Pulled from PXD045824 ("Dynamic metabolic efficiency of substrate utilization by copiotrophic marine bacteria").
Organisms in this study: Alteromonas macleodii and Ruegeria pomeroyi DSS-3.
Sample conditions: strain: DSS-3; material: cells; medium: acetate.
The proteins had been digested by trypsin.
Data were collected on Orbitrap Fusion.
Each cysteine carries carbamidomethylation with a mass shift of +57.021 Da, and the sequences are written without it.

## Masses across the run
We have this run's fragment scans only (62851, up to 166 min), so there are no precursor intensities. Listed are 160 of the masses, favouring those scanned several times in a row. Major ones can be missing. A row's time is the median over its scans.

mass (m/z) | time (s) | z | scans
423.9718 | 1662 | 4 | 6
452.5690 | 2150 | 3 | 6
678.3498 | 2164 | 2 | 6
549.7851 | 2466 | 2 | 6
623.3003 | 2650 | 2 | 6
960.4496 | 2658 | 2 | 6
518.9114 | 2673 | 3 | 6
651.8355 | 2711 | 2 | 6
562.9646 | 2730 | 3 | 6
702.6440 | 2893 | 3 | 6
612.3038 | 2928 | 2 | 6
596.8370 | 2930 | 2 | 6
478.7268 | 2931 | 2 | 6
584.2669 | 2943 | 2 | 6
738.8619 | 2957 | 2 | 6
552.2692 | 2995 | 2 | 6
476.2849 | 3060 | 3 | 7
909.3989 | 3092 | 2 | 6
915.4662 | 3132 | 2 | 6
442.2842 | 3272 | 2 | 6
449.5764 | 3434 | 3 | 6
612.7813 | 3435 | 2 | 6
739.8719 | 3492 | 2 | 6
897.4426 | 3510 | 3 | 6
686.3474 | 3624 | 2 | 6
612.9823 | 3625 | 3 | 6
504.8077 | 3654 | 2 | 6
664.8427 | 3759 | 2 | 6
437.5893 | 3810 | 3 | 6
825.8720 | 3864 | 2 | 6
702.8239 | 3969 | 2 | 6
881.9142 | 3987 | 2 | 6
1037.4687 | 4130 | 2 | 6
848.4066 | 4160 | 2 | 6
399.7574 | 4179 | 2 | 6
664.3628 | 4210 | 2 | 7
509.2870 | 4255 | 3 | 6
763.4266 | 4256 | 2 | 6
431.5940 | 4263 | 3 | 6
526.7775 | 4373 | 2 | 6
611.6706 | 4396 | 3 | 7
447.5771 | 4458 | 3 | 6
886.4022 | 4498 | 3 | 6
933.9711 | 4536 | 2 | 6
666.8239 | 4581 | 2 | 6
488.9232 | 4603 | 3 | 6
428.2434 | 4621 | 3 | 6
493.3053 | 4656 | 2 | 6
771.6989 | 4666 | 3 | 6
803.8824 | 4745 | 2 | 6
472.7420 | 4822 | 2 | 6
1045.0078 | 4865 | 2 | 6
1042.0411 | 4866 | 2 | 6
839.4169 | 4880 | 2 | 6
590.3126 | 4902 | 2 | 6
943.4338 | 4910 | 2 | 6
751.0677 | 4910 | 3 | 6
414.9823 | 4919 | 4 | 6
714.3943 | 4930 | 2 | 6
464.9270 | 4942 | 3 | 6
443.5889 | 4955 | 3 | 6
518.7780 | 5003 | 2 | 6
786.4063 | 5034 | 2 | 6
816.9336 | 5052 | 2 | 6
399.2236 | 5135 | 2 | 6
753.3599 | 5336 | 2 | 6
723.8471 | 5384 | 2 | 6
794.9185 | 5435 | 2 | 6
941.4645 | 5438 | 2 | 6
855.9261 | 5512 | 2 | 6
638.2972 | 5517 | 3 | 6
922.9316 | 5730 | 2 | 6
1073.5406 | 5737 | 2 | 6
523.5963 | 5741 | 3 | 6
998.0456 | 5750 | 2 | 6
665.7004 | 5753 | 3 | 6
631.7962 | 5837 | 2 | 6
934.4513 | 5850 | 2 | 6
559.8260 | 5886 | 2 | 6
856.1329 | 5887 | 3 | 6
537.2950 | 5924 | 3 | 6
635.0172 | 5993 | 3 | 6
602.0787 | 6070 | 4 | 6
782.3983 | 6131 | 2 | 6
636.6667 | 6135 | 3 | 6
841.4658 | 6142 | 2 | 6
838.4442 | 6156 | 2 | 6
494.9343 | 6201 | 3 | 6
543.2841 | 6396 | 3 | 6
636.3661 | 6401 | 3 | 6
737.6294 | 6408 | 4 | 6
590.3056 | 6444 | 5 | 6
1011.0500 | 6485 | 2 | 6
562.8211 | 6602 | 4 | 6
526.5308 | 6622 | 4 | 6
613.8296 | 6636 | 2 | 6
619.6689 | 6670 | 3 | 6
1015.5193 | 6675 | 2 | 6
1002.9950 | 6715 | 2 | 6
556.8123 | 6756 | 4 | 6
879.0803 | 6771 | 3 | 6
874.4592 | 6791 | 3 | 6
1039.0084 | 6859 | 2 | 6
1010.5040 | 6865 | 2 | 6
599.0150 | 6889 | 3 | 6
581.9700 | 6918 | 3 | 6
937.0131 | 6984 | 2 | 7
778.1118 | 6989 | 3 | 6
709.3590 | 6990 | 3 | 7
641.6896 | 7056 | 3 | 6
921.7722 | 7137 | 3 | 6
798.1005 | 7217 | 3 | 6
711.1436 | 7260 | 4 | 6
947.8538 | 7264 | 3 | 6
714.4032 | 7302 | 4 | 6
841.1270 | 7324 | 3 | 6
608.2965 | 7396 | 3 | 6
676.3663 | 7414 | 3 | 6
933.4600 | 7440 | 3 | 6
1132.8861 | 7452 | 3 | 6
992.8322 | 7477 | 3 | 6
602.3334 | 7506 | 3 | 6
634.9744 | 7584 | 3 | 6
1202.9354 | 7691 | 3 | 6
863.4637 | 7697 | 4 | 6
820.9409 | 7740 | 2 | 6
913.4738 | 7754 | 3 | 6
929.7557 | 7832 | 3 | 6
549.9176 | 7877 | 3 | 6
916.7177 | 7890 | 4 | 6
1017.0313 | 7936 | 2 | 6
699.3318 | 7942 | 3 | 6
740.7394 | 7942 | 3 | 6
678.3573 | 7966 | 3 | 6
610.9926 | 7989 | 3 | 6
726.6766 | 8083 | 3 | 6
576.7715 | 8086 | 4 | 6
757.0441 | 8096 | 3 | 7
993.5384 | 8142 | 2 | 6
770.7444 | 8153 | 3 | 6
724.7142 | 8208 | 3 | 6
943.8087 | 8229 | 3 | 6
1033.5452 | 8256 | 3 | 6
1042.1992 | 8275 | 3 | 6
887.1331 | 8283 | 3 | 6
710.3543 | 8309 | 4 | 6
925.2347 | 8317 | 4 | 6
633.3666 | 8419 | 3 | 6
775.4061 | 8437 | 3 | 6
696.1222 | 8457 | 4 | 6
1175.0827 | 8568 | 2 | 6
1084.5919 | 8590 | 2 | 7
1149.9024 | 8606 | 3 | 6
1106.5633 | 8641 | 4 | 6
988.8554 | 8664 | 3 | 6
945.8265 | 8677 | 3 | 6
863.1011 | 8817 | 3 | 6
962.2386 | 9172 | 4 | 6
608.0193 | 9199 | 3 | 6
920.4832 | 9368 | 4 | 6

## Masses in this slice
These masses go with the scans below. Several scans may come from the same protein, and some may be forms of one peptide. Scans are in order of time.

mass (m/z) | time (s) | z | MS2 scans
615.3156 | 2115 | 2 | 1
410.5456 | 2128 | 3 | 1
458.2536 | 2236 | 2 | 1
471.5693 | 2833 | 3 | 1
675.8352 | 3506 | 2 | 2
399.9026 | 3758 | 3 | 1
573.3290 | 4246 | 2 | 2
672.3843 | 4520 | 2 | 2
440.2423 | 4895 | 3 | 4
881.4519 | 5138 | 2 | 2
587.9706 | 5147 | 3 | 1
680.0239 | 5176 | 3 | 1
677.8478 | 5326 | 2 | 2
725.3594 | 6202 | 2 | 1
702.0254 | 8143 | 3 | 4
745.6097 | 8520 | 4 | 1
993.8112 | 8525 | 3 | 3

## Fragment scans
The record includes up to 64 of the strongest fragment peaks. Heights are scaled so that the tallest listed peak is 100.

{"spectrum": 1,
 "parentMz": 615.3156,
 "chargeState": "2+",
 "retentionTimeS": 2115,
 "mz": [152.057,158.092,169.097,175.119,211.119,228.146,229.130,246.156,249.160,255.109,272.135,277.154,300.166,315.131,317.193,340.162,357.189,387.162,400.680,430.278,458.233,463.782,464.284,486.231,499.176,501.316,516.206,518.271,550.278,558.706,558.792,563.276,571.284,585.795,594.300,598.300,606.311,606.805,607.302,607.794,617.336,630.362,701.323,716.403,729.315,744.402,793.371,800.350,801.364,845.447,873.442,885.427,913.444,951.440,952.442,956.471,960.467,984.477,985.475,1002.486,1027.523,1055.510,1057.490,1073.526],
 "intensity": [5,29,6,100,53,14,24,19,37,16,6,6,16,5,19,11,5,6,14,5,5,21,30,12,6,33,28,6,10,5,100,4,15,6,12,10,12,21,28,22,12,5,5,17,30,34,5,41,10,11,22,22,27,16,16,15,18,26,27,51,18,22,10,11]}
Shortlist:
1) AREENEALAAR [99%]
Source protein: Pyrroline-5-carboxylate reductase (SPO0909, Q5LUZ3)
Assigned peaks: y1+ (175.12); b2-NH3+ (211.12); y9+ (1002.49); b7+ (800.35); y7+ (744.40); y5+ (501.32); b6+ (729.32); y1-NH3+ (158.09); precursor-NH3++ 13C (607.30); b8+ (913.44); b9+ 13C (985.48); b9+ (984.48); y2-NH3+ (229.13); y8+ (873.44); b10+ (1055.51); precursor-NH3++ (606.81); y3+ (317.19); y2+ (246.16); a10+ (1027.52); y3-NH3+ (300.17); y10-NH3++ (571.28); b7++ (400.68); b2+ (228.15); precursor-H2O++ (606.31); b4+ (486.23); b3-NH3+ (340.16); y6+ (630.36); a6+ (701.32); int. NEA (315.13); y4+ (430.28); b3+ (357.19); a4+ (458.23)

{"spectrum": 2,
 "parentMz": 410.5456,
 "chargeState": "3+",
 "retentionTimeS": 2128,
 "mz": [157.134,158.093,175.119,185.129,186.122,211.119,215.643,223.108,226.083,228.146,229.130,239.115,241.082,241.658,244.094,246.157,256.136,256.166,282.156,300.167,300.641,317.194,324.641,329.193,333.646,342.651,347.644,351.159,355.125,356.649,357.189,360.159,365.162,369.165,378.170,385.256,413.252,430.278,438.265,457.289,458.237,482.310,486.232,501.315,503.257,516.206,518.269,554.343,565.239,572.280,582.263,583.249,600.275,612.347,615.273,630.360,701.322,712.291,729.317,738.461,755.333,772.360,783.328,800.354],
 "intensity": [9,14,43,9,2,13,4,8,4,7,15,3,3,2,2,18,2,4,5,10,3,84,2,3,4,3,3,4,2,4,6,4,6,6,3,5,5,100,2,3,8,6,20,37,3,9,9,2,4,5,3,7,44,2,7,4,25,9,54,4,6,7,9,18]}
Same neutral mass as scan 1, at another charge and at about the same time. Shared peaks include scan 1's b6+, b7+, y1+, y2+, y3+, y4+, y5+ and y6+.
Shortlist:
1) AREENEALAAR [99%]
Source protein: Pyrroline-5-carboxylate reductase (SPO0909, Q5LUZ3)
Assigned peaks: y4+ (430.28); y3+ (317.19); b6+ (729.32); b5+ (600.28); y1+ (175.12); y5+ (501.32); a6+ (701.32); b4+ (486.23); y2+ (246.16); b7+ (800.35); y2-NH3+ (229.13); y1-NH3+ (158.09); b2-NH3+ (211.12); y3-NH3+ (300.17); b6-NH3+ (712.29); int. AL (185.13); int. AL-CO (157.13); b7-NH3+ (783.33); a4+ (458.24); b2+ (228.15); b5-NH3+ (583.25); a7+ (772.36); b3+ (357.19); b6++ (365.16); y4-NH3+ (413.25); a5+ (572.28); b6-NH3++ (356.65); int. EN-H2O (226.08); int. ALA (256.17); y4++ (215.64); y6+ (630.36); b5++ (300.64); a3+ (329.19); b5-H2O+ (582.26); int. EN (244.09); y6-H2O+ (612.35)

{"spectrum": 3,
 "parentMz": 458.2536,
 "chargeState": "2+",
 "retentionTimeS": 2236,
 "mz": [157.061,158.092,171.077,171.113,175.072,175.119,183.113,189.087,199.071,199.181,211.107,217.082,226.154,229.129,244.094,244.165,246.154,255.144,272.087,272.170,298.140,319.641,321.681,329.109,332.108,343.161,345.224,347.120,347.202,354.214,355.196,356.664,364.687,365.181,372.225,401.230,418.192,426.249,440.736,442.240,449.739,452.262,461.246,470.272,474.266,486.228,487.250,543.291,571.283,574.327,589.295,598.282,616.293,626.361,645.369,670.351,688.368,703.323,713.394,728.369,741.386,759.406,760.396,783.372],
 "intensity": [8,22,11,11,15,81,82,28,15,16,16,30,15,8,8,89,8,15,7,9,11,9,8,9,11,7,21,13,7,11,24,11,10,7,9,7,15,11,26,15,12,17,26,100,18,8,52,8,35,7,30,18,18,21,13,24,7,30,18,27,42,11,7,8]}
Shortlist:
1) GIRDEVAR [99%]
Source protein: Transcriptional regulator, LysR family (SPO2202, Q5LRC7)
Assigned peaks: y1+ (175.12); b7+ (741.39); b5+ (571.28); y5+ (589.30); y6-NH3+ (728.37); b6+ (670.35); y1-NH3+ (158.09); y3+ (345.22); y4+ (474.27); a7+ (713.39); b4+ (442.24); precursor-NH3++ (449.74); b2+ (171.11); y6-NH3++ (364.69); y2+ (246.15); a5+ (543.29); y2-NH3+ (229.13)

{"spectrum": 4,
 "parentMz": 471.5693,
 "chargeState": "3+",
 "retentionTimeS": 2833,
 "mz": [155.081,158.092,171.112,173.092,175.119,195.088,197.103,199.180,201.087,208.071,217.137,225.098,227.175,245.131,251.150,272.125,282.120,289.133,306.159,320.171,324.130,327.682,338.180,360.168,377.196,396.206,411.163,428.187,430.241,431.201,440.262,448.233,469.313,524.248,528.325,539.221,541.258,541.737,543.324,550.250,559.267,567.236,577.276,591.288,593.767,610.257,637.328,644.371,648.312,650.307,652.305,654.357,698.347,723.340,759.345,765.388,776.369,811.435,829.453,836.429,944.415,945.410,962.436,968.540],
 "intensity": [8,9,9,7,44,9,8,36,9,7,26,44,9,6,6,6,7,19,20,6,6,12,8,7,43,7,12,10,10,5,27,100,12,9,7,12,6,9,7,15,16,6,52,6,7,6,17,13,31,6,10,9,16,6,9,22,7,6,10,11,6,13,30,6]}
Shortlist:
1) LLSHGEQAEAAMR [99%]
Source protein: Transcriptional regulator, LysR family (SPO2202, Q5LRC7)
Assigned peaks: y4+ (448.23); y5+ (577.28); int. SH (225.10); y1+ (175.12); y3+ (377.20); a2+ (199.18); y6+ (648.31); y9+ (962.44); b7+ (765.39); y2+ (306.16); y2-NH3+ (289.13); b6+ (637.33); y5-H2O+ (559.27); y10++ (550.25); y9-NH3+ (945.41); int. SHGE (411.16); b8+ (836.43); b2+ (227.18); y7-NH3+ (759.35); y10-NH3++ (541.74); int. HG (195.09); y1-NH3+ (158.09); int. AE (201.09); int. SH-CO (197.10); int. LSH (338.18); y7+ (776.37); y3-NH3+ (360.17); int. AE-CO (173.09); y11++ (593.77); int. SHG (282.12); int. AEA (272.13); y9-H2O+ (944.42); y12++ (650.31); int. HGE (324.13); int. LSH-H2O (320.17)

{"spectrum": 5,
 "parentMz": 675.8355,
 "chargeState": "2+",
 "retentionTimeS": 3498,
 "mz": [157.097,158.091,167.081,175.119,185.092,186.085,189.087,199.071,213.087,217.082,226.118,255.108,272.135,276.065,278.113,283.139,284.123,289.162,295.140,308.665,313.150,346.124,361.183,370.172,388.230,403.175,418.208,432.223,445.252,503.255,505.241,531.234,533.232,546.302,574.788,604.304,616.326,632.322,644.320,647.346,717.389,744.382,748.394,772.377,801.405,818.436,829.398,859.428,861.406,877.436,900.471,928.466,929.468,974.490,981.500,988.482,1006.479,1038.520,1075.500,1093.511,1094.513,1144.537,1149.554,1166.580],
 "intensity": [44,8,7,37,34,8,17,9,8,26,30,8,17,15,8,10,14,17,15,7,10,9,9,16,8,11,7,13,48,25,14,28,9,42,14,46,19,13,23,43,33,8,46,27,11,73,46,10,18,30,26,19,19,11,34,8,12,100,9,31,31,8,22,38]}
Shortlist:
1) SPQGYTLTAAGER [99%]
Source protein: Transcriptional regulator, LysR family (SPO2202, Q5LRC7)
Assigned peaks: y10+ (1038.52); y8+ (818.44); y6+ (604.30); a2+ (157.10); y11+ (1166.58); y1+ (175.12); b2+ (185.09); y9+ (981.50); y7+ (717.39); int. PQ (226.12); y5+ (503.26); y11-NH3+ (1149.55); b4+ (370.17); b3-H2O+ (295.14); y11-H2O++ (574.79); a5+ (505.24); y12++ (632.32); y4+ (432.22); y8-NH3+ (801.41); int. PQG (283.14); b3+ (313.15); b5+ (533.23); y3+ (361.18); int. QG (186.09); y1-NH3+ (158.09); b2-H2O+ (167.08)

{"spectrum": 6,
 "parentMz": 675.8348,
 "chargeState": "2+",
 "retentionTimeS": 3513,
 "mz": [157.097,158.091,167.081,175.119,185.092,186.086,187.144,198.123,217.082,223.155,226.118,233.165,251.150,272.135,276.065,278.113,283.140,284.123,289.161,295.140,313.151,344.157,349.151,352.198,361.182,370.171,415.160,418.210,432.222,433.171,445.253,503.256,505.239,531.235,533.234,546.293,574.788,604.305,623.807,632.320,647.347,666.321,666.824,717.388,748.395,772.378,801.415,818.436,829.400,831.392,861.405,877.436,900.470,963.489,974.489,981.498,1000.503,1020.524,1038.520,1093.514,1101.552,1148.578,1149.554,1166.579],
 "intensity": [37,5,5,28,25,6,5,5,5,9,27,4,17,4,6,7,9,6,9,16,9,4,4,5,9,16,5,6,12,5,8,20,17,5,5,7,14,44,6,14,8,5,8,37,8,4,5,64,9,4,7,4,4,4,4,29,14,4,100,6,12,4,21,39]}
The same precursor as scan 5 and at about the same time. Recurring here: that scan's y5+, y6+, y7+, y8+, y9+, y10+, y11+ and y12++.
Shortlist:
1) SPQGYTLTAAGER [99%]
Source protein: Transcriptional regulator, LysR family (SPO2202, Q5LRC7)
Assigned peaks: y10+ (1038.52); y8+ (818.44); y6+ (604.31); y11+ (1166.58); y7+ (717.39); a2+ (157.10); y9+ (981.50); y1+ (175.12); int. PQ (226.12); b2+ (185.09); y11-NH3+ (1149.55); y5+ (503.26); a5+ (505.24); b4+ (370.17); b3-H2O+ (295.14); y11-H2O++ (574.79); y12++ (632.32); y4+ (432.22); b3+ (313.15); int. PQG (283.14); y3+ (361.18); precursor-H2O++ (666.82); int. QG (186.09); y12-NH3++ (623.81); y1-NH3+ (158.09); b5+ (533.23); b2-H2O+ (167.08); int. PQ-CO (198.12); y8-NH3+ (801.42); y11-H2O+ (1148.58); y9-H2O+ (963.49); y3-NH3+ (344.16); b8-NH3+ (831.39); int. QGY (349.15)

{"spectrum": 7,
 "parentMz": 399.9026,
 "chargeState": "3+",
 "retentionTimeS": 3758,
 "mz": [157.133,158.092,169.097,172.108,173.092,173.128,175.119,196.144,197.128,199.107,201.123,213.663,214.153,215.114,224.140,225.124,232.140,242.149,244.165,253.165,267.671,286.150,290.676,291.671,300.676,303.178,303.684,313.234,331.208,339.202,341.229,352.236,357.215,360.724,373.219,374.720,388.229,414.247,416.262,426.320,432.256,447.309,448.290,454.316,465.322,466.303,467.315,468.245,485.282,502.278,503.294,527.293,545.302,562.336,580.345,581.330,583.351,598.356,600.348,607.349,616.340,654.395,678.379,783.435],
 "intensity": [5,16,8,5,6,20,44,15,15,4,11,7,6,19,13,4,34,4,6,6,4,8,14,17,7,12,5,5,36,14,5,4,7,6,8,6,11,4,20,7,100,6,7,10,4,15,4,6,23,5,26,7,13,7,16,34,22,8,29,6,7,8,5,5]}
Shortlist:
1) QLKLDPATVGR [99%]
Source protein: Transcriptional regulator, LysR family (SPO2202, Q5LRC7)
Assigned peaks: y4+ (432.26); y1+ (175.12); y3+ (331.21); b5-NH3+ (581.33); y2+ (232.14); y6+ (600.35); y5+ (503.29); y5-H2O+ (485.28); int. TV-CO (173.13); y2-NH3+ (215.11); y6-H2O++ (291.67); y1-NH3+ (158.09); b5-H2O+ (580.35); b4-NH3+ (466.30); b6-H2O++ (339.20); b5-H2O++ (290.68); b2-H2O+ (224.14); int. TV (201.12); b5+ (598.36); int. PA (169.10); y10+++ (357.22); y6++ (300.68); a2+ (214.15); int. AT (173.09); b7-H2O++ (374.72); b6-NH3+ (678.38); y4-H2O+ (414.25); b2-NH3+ (225.12); b2+ (242.15); b3-H2O+ (352.24); b4-H2O+ (465.32)

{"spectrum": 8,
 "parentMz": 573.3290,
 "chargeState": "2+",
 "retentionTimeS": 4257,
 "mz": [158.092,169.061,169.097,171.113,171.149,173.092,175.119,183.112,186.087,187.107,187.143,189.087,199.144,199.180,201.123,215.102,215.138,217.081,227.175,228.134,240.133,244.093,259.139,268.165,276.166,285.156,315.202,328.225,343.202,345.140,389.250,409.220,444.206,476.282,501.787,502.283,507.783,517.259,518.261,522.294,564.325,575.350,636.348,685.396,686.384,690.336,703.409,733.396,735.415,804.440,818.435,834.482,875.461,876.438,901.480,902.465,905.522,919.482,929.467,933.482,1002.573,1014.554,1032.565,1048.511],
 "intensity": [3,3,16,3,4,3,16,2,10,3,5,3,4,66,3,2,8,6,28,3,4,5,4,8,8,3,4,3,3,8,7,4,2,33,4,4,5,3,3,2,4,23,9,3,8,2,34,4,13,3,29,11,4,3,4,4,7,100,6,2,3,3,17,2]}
Shortlist:
1) ILTDQVSLTR [99%]
Source protein: Transcriptional regulator, LysR family (SPO2202, Q5LRC7)
Assigned peaks: y8+ (919.48); a2+ (199.18); y6+ (703.41); y4+ (476.28); y7+ (818.44); b2+ (227.18); y5+ (575.35); y9+ (1032.57); int. VS-H2O (169.10); y1+ (175.12); int. LT (215.14); y6-NH3+ (686.38); y2+ (276.17); int. TDQ (345.14); y3+ (389.25); int. TD (217.08); int. DQ (244.09); y9-H2O++ (507.78); int. LT-CO (187.14); y2-NH3+ (259.14); y8-H2O+ (901.48); precursor-H2O++ (564.33); y1-NH3+ (158.09); int. VS (187.11); int. SL (201.12); y6-H2O+ (685.40); y6-H2O++ (343.20); int. TD-CO (189.09); b3+ (328.23); int. QV (228.13); y9-H2O+ (1014.55); int. TDQV (444.21); int. SL-H2O (183.11)
Probably co-isolated: AAPAVVNIYAR/2 at m/z 572.83, with b3+ (240.13); y3+ (409.22); y5+ (636.35); y6+ (735.42); y7+ (834.48); y8+ (905.52); y9+ (1002.57)

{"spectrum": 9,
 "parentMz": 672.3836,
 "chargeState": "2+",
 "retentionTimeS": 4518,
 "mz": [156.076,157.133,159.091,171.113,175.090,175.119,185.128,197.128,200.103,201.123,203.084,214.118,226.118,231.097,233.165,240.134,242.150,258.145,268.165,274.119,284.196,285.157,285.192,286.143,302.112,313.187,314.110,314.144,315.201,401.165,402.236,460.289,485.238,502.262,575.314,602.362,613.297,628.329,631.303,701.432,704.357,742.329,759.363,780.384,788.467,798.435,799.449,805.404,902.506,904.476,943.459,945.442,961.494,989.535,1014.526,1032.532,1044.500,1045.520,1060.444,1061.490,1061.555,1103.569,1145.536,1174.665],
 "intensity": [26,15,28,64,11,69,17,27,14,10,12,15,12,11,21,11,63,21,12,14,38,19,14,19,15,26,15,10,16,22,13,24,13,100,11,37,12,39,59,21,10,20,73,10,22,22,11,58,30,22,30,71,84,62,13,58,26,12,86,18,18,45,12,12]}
Shortlist:
1) VALASNSVSVQLR [99%]
Source protein: Transcriptional regulator, LysR family (SPO2202, Q5LRC7)
Assigned peaks: y1+ (175.12); b2+ (171.11); y9+ (989.54); b3+ (284.20); y5+ (602.36); y8+ (902.51); y7+ (788.47); y6+ (701.43)
Probably co-isolated: MATELGLPESPAK/2 at m/z 672.35, with b2+ (203.08); y3+ (315.20); y4+ (402.24); y6+ (628.33); y8+ (798.44)

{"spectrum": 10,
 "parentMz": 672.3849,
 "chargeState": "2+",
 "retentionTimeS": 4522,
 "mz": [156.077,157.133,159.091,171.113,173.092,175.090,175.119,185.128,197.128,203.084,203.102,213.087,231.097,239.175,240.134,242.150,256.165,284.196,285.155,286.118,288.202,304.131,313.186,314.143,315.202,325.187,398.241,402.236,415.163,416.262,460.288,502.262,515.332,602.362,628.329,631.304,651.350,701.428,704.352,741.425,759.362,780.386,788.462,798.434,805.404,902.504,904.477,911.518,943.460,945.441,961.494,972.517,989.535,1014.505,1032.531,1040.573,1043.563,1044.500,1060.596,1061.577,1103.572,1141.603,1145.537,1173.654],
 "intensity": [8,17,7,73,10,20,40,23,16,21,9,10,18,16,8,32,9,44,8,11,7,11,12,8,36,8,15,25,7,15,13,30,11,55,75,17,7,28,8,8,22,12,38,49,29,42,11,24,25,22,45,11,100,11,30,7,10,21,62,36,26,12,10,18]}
Same precursor as scan 9 and at about the same time. Shared peaks include scan 9's b2+, b3+, y1+, y5+, y6+, y7+, y8+ and y9+.
Shortlist:
1) VALASNSVSVQLR [99%]
Source protein: Transcriptional regulator, LysR family (SPO2202, Q5LRC7)
Assigned peaks: y9+ (989.54); b2+ (171.11); y5+ (602.36); b3+ (284.20); y8+ (902.50); y1+ (175.12); y7+ (788.46); y6+ (701.43); y11+ (1173.65); y3+ (416.26); y4+ (515.33); y9-NH3+ (972.52); int. ALA (256.17); y2+ (288.20)
Probably co-isolated: MATELGLPESPAK/2 at m/z 672.35, with b2+ (203.08); b3+ (304.13); y3+ (315.20); y4+ (402.24); y6+ (628.33); y8+ (798.43); y9+ (911.52); y11+ (1141.60)

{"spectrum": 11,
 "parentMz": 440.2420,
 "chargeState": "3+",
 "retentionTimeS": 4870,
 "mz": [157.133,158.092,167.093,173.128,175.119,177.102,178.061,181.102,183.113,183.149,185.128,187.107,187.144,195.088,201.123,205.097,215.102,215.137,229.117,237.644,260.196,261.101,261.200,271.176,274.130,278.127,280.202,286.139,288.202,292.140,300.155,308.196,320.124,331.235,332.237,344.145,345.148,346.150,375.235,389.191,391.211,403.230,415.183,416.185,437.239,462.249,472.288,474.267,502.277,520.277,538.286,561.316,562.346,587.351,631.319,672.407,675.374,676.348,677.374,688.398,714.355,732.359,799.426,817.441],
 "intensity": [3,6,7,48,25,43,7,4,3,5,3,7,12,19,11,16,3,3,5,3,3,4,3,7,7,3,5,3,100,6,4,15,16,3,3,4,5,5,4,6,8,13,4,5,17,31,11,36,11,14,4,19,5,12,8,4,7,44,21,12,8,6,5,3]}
Shortlist:
1) GHPPIETLADLR [99%]
Source protein: Transcriptional regulator, LysR family (SPO2202, Q5LRC7)
Assigned peaks: y2+ (288.20); y4+ (474.27); y1+ (175.12); b2+ (195.09); int. PPIE (437.24); int. PPI (308.20); y3+ (403.23); y6+ (688.40); y5+ (587.35); b5+ (502.28); b6+ (631.32); b7-H2O+ (714.36); y2-NH3+ (271.18); a2+ (167.09); b3-H2O+ (274.13); y1-NH3+ (158.09); b4+ (389.19); b3+ (292.14); y7-H2O+ (799.43); int. PPIET (538.29); int. LAD (300.16); y7+ (817.44)

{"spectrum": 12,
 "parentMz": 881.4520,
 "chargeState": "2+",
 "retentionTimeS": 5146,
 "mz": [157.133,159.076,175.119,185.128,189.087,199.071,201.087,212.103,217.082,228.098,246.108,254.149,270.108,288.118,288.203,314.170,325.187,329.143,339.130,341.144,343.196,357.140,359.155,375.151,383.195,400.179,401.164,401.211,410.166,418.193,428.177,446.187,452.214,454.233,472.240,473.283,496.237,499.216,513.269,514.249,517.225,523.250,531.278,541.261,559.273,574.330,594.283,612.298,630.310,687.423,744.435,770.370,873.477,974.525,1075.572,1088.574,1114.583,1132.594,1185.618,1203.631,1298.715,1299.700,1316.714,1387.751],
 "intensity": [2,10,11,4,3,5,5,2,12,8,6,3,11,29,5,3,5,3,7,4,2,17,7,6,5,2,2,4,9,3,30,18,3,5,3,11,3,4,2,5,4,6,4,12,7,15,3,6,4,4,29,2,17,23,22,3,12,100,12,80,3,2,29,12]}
Shortlist:
1) SASEALAGTTEGLTGQIR [99%]
Source protein: Transcriptional regulator, LysR family (SPO2202, Q5LRC7)
Assigned peaks: y11+ (1132.59); y12+ (1203.63); b5-H2O+ (428.18); y7+ (744.44); y13+ (1316.71); int. ASE (288.12); y9+ (974.53); y10+ (1075.57); b5+ (446.19); b4-H2O+ (357.14); y8+ (873.48); y5+ (574.33); int. SE (217.08); b6-H2O+ (541.26); y14+ (1387.75); y11-H2O+ (1114.58); y12-H2O+ (1185.62); y4+ (473.28); int. ASE-H2O (270.11); y1+ (175.12); b2+ (159.08); b3-H2O+ (228.10); b6+ (559.27); int. ASEA (359.16); b7-H2O+ (612.30); b3+ (246.11); b4+ (375.15); y2+ (288.20); int. EA (201.09); int. SE-H2O (199.07); a6+ (531.28); b7+ (630.31); int. AL (185.13); a5+ (418.19); int. EAL (314.17); y13-H2O+ (1298.72); int. SE-CO (189.09); int. AL-CO (157.13); int. LAGT (343.20); b9-H2O+ (770.37)

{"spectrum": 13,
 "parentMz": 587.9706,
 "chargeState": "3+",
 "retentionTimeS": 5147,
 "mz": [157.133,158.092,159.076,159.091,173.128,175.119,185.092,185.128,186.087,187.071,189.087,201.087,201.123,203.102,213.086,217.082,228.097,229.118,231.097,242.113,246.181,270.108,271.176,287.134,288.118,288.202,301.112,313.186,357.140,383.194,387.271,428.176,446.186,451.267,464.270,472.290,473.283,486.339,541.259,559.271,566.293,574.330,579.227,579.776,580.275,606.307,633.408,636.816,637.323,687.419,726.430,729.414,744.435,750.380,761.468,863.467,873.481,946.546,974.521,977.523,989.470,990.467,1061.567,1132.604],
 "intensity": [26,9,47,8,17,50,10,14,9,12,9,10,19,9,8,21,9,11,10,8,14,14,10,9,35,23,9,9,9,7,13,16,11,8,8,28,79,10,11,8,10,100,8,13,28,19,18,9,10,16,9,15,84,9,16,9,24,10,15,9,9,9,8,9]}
Same neutral mass as scan 12, at another charge and at about the same time. Shared peaks include scan 12's y1+, y2+, y4+, y5+, y7+, y8+, y9+ and y11+.
Shortlist:
1) SASEALAGTTEGLTGQIR [99%]
Source protein: Transcriptional regulator, LysR family (SPO2202, Q5LRC7)
Assigned peaks: y5+ (574.33); y7+ (744.44); y4+ (473.28); y1+ (175.12); b2+ (159.08); int. ASE (288.12); int. AL-CO (157.13); y8+ (873.48); y2+ (288.20); int. SE (217.08); b5-H2O+ (428.18); y6+ (687.42); y9+ (974.52); int. AL (185.13); int. ASE-H2O (270.11); int. EG (187.07); b5+ (446.19); b6-H2O+ (541.26); int. TT-H2O (185.09); int. EA (201.09); int. TE (231.10); y2-NH3+ (271.18); int. GQ (186.09); b4-H2O+ (357.14); y1-NH3+ (158.09); int. TT (203.10); y11+ (1132.60); int. SE-CO (189.09); int. ALAG (313.19); y15-NH3++ (750.38); int. TGQ (287.13); b3-H2O+ (228.10); y7-H2O+ (726.43); int. TE-H2O (213.09); b6+ (559.27)

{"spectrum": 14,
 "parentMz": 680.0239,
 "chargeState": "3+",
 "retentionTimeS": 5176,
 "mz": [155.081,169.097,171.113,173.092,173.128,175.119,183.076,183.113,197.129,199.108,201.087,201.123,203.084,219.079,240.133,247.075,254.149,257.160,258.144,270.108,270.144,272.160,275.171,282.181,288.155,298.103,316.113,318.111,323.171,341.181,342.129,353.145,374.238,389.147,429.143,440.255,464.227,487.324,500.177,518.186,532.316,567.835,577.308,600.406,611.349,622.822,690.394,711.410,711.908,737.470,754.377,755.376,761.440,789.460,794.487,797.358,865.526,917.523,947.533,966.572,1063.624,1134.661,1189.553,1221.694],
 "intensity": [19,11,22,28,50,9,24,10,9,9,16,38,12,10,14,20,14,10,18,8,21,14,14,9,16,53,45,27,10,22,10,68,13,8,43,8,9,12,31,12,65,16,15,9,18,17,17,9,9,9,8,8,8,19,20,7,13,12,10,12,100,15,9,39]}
Shortlist:
1) EADMAVTVSAPTAGHLLVQK [99%]
Source protein: Transcriptional regulator, LysR family (SPO2202, Q5LRC7)
Assigned peaks: y10+ (1063.62); y10++ (532.32); b3-H2O+ (298.10); int. VT-CO (173.13); b3+ (316.11); b4-H2O+ (429.14); y12+ (1221.69); int. VT (201.12); b5-H2O+ (500.18); a2+ (173.09); int. ADM (318.11); b2-H2O+ (183.08); int. APTA (341.18); int. AV (171.11); int. APT (270.14); y7+ (794.49); int. DM (247.08); y2-NH3+ (258.14); y12++ (611.35); y11++ (567.84); b2+ (201.09); int. TVS (288.16); y11+ (1134.66); int. PTAGHL (577.31); y2+ (275.17); int. AVT-H2O (254.15); int. AVT (272.16); y3+ (374.24); y8+ (865.53); y9+ (966.57); y4+ (487.32); b5+ (518.19); int. MA (203.08); int. AP (169.10); int. DM-CO (219.08); y2-H2O+ (257.16); int. VT-H2O (183.11); y6+ (737.47); y5+ (600.41); y14++ 13C (711.91); int. PTAGH (464.23); y14++ (711.41); int. PT (199.11); int. ADMA (389.15)

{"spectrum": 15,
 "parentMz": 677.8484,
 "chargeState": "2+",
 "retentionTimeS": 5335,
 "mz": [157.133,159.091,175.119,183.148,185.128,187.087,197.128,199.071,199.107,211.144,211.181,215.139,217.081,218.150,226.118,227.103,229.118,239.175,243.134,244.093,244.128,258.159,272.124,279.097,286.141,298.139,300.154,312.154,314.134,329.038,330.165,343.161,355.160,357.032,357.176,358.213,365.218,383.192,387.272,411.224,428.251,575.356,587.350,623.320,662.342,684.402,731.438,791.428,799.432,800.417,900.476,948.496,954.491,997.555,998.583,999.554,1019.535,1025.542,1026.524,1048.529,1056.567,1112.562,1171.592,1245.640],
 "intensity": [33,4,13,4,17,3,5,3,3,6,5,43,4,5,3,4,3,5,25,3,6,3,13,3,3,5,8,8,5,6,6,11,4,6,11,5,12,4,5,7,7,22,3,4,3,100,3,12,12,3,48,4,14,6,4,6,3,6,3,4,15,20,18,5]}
Shortlist:
1) LESAYDTPLFAK [99%]
Source protein: Transcriptional regulator, LysR family (SPO2202, Q5LRC7)
Assigned peaks: a2+ (215.14); b2+ (243.13); y5+ (575.36); y10+ (1112.56); y8+ (954.49); y7+ (791.43); y3+ (365.22); b3-H2O+ (312.15); b3+ (330.17); int. PLF (358.21); int. DTP (314.13); y2+ (218.15); b4-H2O+ (383.19)

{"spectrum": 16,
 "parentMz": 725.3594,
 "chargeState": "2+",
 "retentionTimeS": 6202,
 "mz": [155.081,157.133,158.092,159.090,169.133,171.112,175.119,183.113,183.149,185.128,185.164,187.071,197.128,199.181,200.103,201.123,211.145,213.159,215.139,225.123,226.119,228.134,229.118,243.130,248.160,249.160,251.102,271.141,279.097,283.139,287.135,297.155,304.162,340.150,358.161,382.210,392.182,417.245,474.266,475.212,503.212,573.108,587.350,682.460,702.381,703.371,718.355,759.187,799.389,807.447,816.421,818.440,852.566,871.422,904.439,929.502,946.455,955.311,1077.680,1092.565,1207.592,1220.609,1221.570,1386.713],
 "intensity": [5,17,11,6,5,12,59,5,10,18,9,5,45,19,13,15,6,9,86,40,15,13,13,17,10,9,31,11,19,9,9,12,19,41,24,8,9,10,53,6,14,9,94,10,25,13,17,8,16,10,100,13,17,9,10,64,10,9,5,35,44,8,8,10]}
Shortlist:
1) ELDYLNDIGIER [90%]
Source protein: Transcriptional regulator, LysR family (SPO2202, Q5LRC7)
Assigned peaks: y7+ (816.42); y5+ (587.35); a2+ (215.14); y8+ (929.50); y1+ (175.12); y4+ (474.27); y10+ (1207.59); b3-H2O+ (340.15); b2-H2O+ (225.12); y9+ (1092.57); int. DY-CO (251.10); y6+ (702.38); b3+ (358.16); int. DY (279.10); y2+ (304.16); b2+ (243.13); y7-NH3+ (799.39); int. LD-CO (201.12); b4-H2O+ (503.21); int. LN (228.13); int. LD (229.12); int. IG (171.11); y1-NH3+ (158.09); y3+ (417.25); y2-NH3+ (287.14); int. LDY (392.18)

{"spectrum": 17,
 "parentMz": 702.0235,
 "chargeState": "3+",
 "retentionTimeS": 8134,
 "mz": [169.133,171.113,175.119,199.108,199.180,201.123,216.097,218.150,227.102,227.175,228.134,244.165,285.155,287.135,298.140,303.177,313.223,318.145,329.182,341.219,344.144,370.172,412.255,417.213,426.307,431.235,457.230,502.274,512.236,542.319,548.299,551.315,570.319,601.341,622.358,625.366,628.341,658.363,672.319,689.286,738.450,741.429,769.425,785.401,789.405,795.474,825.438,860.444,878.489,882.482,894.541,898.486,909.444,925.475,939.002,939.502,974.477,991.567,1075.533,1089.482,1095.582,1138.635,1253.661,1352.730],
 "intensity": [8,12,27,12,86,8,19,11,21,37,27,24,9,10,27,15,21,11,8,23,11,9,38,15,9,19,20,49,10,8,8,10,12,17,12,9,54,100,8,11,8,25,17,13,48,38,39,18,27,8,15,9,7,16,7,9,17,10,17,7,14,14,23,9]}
Shortlist:
1) ILDDISQLMTNAMGVAQGAR [99%]
Source protein: Pyrroline-5-carboxylate reductase (SPO0909, Q5LUZ3)
Assigned peaks: y7+ (658.36); a2+ (199.18); y5+ (502.27); y8+ (789.41); b2+ (227.18); y1+ (175.12); b4+ (457.23); y4+ (431.24); y9+ (860.44); y10+ (974.48); y11+ (1075.53); y6+ (601.34); y3+ (303.18); b7+ (785.40); b5+ (570.32); int. LDD (344.14); int. TNA (287.14); b8+ (898.49); a5+ (542.32); int. ISQ (329.18)
Probably co-isolated: IGGGVAGDVGAALGLVGINVPAPK/3 at m/z 701.40, with b2+ (171.11); b3+ (228.13); y2+ (244.17); b4+ (285.16); y4+ (412.26); y6+ (625.37); y7+ (738.45); y8+ (795.47); y9+ (894.54); b12+ (925.48); b14+ (1095.58)

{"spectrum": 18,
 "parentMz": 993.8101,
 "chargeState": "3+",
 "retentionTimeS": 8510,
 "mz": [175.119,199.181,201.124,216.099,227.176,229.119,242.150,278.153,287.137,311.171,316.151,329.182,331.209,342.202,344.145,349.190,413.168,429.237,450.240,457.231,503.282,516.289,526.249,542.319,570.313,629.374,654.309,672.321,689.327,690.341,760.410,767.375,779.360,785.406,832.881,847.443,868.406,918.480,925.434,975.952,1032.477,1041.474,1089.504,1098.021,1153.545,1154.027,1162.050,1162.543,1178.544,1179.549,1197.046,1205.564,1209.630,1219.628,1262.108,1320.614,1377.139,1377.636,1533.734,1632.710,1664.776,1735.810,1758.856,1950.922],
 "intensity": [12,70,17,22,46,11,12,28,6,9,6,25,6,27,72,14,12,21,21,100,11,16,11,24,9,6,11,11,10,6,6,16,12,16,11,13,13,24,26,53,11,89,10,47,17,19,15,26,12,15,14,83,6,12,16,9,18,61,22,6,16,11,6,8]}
Against scan 17, this peptide measures about 875.36 Da heavier. Shared peaks include scan 17's b2+, b4+, b5+ and b7+. Moved by the same mass: scan 17's y3+ to 1178.54 (y11+ here), y5+ to 1377.64 (y13+ here), y7+ to 1533.73 (y15+ here), y8+ to 1664.78 (y16+ here), y9+ to 1735.81 (y17+ here).
Shortlist:
1) ILDDISQLMTNAMGVAQGARDEAETAMK [99%]
Source protein: Pyrroline-5-carboxylate reductase (SPO0909, Q5LUZ3)
Assigned peaks: b4+ (457.23); y20++ (1041.47); y23++ (1205.56); int. LDD (344.15); a2+ (199.18); y13+ (1377.64); y19++ (975.95); y21++ (1098.02); b2+ (227.18); y2+ (278.15); b3+ (342.20); y18++ (925.43); y22++ 13C (1162.54); int. ISQ (329.18); a5+ (542.32); y15+ (1533.73); int. SQ (216.10); a4+ (429.24); y4+ (450.24); y26++ (1377.14); y22-NH3++ (1153.55); int. IS (201.12); y16+ (1664.78); b7+ (785.41); y15++ (767.38); y24++ (1262.11); y22++ (1162.05); y11+ 13C (1179.55); y3+ (349.19); y23-NH3++ (1197.05); y17++ (868.41); y7+ (779.36); int. QL (242.15); y11+ (1178.54); y17+ (1735.81); y9-H2O+ (1032.48); y16++ (832.88); int. LD (229.12); y21-NH3++ (1089.50); y13++ (689.33); b5+ (570.31); int. ISQ-H2O (311.17); y19+ (1950.92); int. DIS (316.15); int. TNA (287.14)

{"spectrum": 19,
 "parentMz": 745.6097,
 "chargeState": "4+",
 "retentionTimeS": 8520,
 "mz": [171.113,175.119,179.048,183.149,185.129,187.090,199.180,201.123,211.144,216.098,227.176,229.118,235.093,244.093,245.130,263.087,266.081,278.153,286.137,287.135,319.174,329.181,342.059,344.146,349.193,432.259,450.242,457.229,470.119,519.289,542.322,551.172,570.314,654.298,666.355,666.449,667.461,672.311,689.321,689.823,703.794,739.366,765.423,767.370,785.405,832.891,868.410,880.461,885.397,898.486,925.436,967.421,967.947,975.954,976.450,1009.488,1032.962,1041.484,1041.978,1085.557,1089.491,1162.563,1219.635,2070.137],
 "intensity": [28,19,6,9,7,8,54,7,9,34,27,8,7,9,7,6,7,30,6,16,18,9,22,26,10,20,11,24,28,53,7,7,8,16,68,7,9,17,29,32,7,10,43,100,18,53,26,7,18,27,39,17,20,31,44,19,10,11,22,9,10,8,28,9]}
Same neutral mass as scan 18, at another charge and at about the same time. Recurring here: that scan's y4+, y13++, y15++, y16++, y17++, y18++, y19++ and y20++.
Shortlist:
1) ILDDISQLMTNAMGVAQGARDEAETAMK [99%]
Source protein: Pyrroline-5-carboxylate reductase (SPO0909, Q5LUZ3)
Assigned peaks: y15++ (767.37); a2+ (199.18); y16++ (832.89); y19++ 13C (976.45); y18++ (925.44); y13++ 13C (689.82); y19++ (975.95); y2+ (278.15); y13++ (689.32); b2+ (227.18); b8+ (898.49); y17++ (868.41); int. LDD (344.15); b4+ (457.23); y20++ 13C (1041.98); b7+ (785.41); int. TNA (287.14); y20++ (1041.48); y4+ (450.24); y20-NH3++ (1032.96); y3+ (349.19); int. ISQ (329.18); b5+ (570.31); a5+ (542.32)

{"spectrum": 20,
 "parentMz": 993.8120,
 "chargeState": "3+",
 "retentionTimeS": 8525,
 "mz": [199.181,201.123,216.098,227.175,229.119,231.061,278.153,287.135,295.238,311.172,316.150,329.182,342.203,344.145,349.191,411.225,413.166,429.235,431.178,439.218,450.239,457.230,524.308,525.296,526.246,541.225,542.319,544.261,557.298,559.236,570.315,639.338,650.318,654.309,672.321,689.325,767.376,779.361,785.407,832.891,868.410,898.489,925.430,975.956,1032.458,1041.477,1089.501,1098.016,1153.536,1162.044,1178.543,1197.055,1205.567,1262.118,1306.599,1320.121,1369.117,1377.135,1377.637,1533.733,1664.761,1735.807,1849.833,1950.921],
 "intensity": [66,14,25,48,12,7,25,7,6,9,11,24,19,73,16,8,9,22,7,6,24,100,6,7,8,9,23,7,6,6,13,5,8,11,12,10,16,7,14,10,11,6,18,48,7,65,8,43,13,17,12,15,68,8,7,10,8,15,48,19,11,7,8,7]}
Same neutral mass as scan 19, in a different charge state and at about the same time. Recurring here: scan 19's y4+, y13++, y15++, y16++, y17++, y18++, y19++ and y20++.
Shortlist:
1) ILDDISQLMTNAMGVAQGARDEAETAMK [99%]
Source protein: Pyrroline-5-carboxylate reductase (SPO0909, Q5LUZ3)
Assigned peaks: b4+ (457.23); int. LDD (344.15); y23++ (1205.57); a2+ (199.18); y20++ (1041.48); y19++ (975.96); b2+ (227.18); y13+ (1377.64); y21++ (1098.02); y2+ (278.15); int. SQ (216.10); int. ISQ (329.18); y4+ (450.24); a5+ (542.32); a4+ (429.24); b3+ (342.20); y15+ (1533.73); y18++ (925.43); y22++ (1162.04); y3+ (349.19); y15++ (767.38); y26++ (1377.14); y23-NH3++ (1197.06); b7+ (785.41); int. IS (201.12); y22-NH3++ (1153.54); b5+ (570.32); int. LD (229.12); y11+ (1178.54); int. DIS (316.15); y17++ (868.41); y16+ (1664.76); y16++ (832.89); y13++ (689.33); int. ISQ-H2O (311.17); y6+ (650.32); y21-NH3++ (1089.50); int. DDIS (431.18); int. TNA (287.14); y17+ (1735.81); int. DD (231.06); y7+ (779.36); y12+ (1306.60); b8+ (898.49); b4-H2O+ (439.22); b6-H2O+ (639.34)

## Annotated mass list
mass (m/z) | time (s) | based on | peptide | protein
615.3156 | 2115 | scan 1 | AREENEALAAR | Pyrroline-5-carboxylate reductase (Q5LUZ3)
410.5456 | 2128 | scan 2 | AREENEALAAR | Pyrroline-5-carboxylate reductase (Q5LUZ3)
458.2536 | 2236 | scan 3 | GIRDEVAR | Transcriptional regulator, LysR family (Q5LRC7)
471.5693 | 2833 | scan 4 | LLSHGEQAEAAMR | Transcriptional regulator, LysR family (Q5LRC7)
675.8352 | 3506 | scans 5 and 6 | SPQGYTLTAAGER | Transcriptional regulator, LysR family (Q5LRC7)
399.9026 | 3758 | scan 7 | QLKLDPATVGR | Transcriptional regulator, LysR family (Q5LRC7)
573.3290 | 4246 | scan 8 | ILTDQVSLTR | Transcriptional regulator, LysR family (Q5LRC7)
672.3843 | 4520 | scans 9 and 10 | VALASNSVSVQLR | Transcriptional regulator, LysR family (Q5LRC7)
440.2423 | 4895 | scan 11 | GHPPIETLADLR | Transcriptional regulator, LysR family (Q5LRC7)
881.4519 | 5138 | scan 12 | SASEALAGTTEGLTGQIR | Transcriptional regulator, LysR family (Q5LRC7)
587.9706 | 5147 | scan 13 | SASEALAGTTEGLTGQIR | Transcriptional regulator, LysR family (Q5LRC7)
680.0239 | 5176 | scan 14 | EADMAVTVSAPTAGHLLVQK | Transcriptional regulator, LysR family (Q5LRC7)
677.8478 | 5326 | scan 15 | LESAYDTPLFAK | Transcriptional regulator, LysR family (Q5LRC7)
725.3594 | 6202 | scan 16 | ELDYLNDIGIER | Transcriptional regulator, LysR family (Q5LRC7)
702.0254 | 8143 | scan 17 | ILDDISQLMTNAMGVAQGAR | Pyrroline-5-carboxylate reductase (Q5LUZ3)
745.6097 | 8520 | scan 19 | ILDDISQLMTNAMGVAQGARDEAETAMK | Pyrroline-5-carboxylate reductase (Q5LUZ3)
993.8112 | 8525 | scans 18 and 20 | ILDDISQLMTNAMGVAQGARDEAETAMK | Pyrroline-5-carboxylate reductase (Q5LUZ3)

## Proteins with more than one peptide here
- Scans 1, 2, 17, 18, 19 and 20: 3 peptides of Pyrroline-5-carboxylate reductase (SPO0909, Q5LUZ3). These scans cover residues 7-34 and 62-72 of its 82 residues.
- Scans 3, 4, 5, 6, 7, 8, 9, 10, 11, 12, 13, 14, 15 and 16: 11 peptides of Transcriptional regulator, LysR family (SPO2202, Q5LRC7). These scans cover residues 26-36, 41-96, 139-158, 175-186, 202-226, 251-260 and 286-293 of its 300 residues.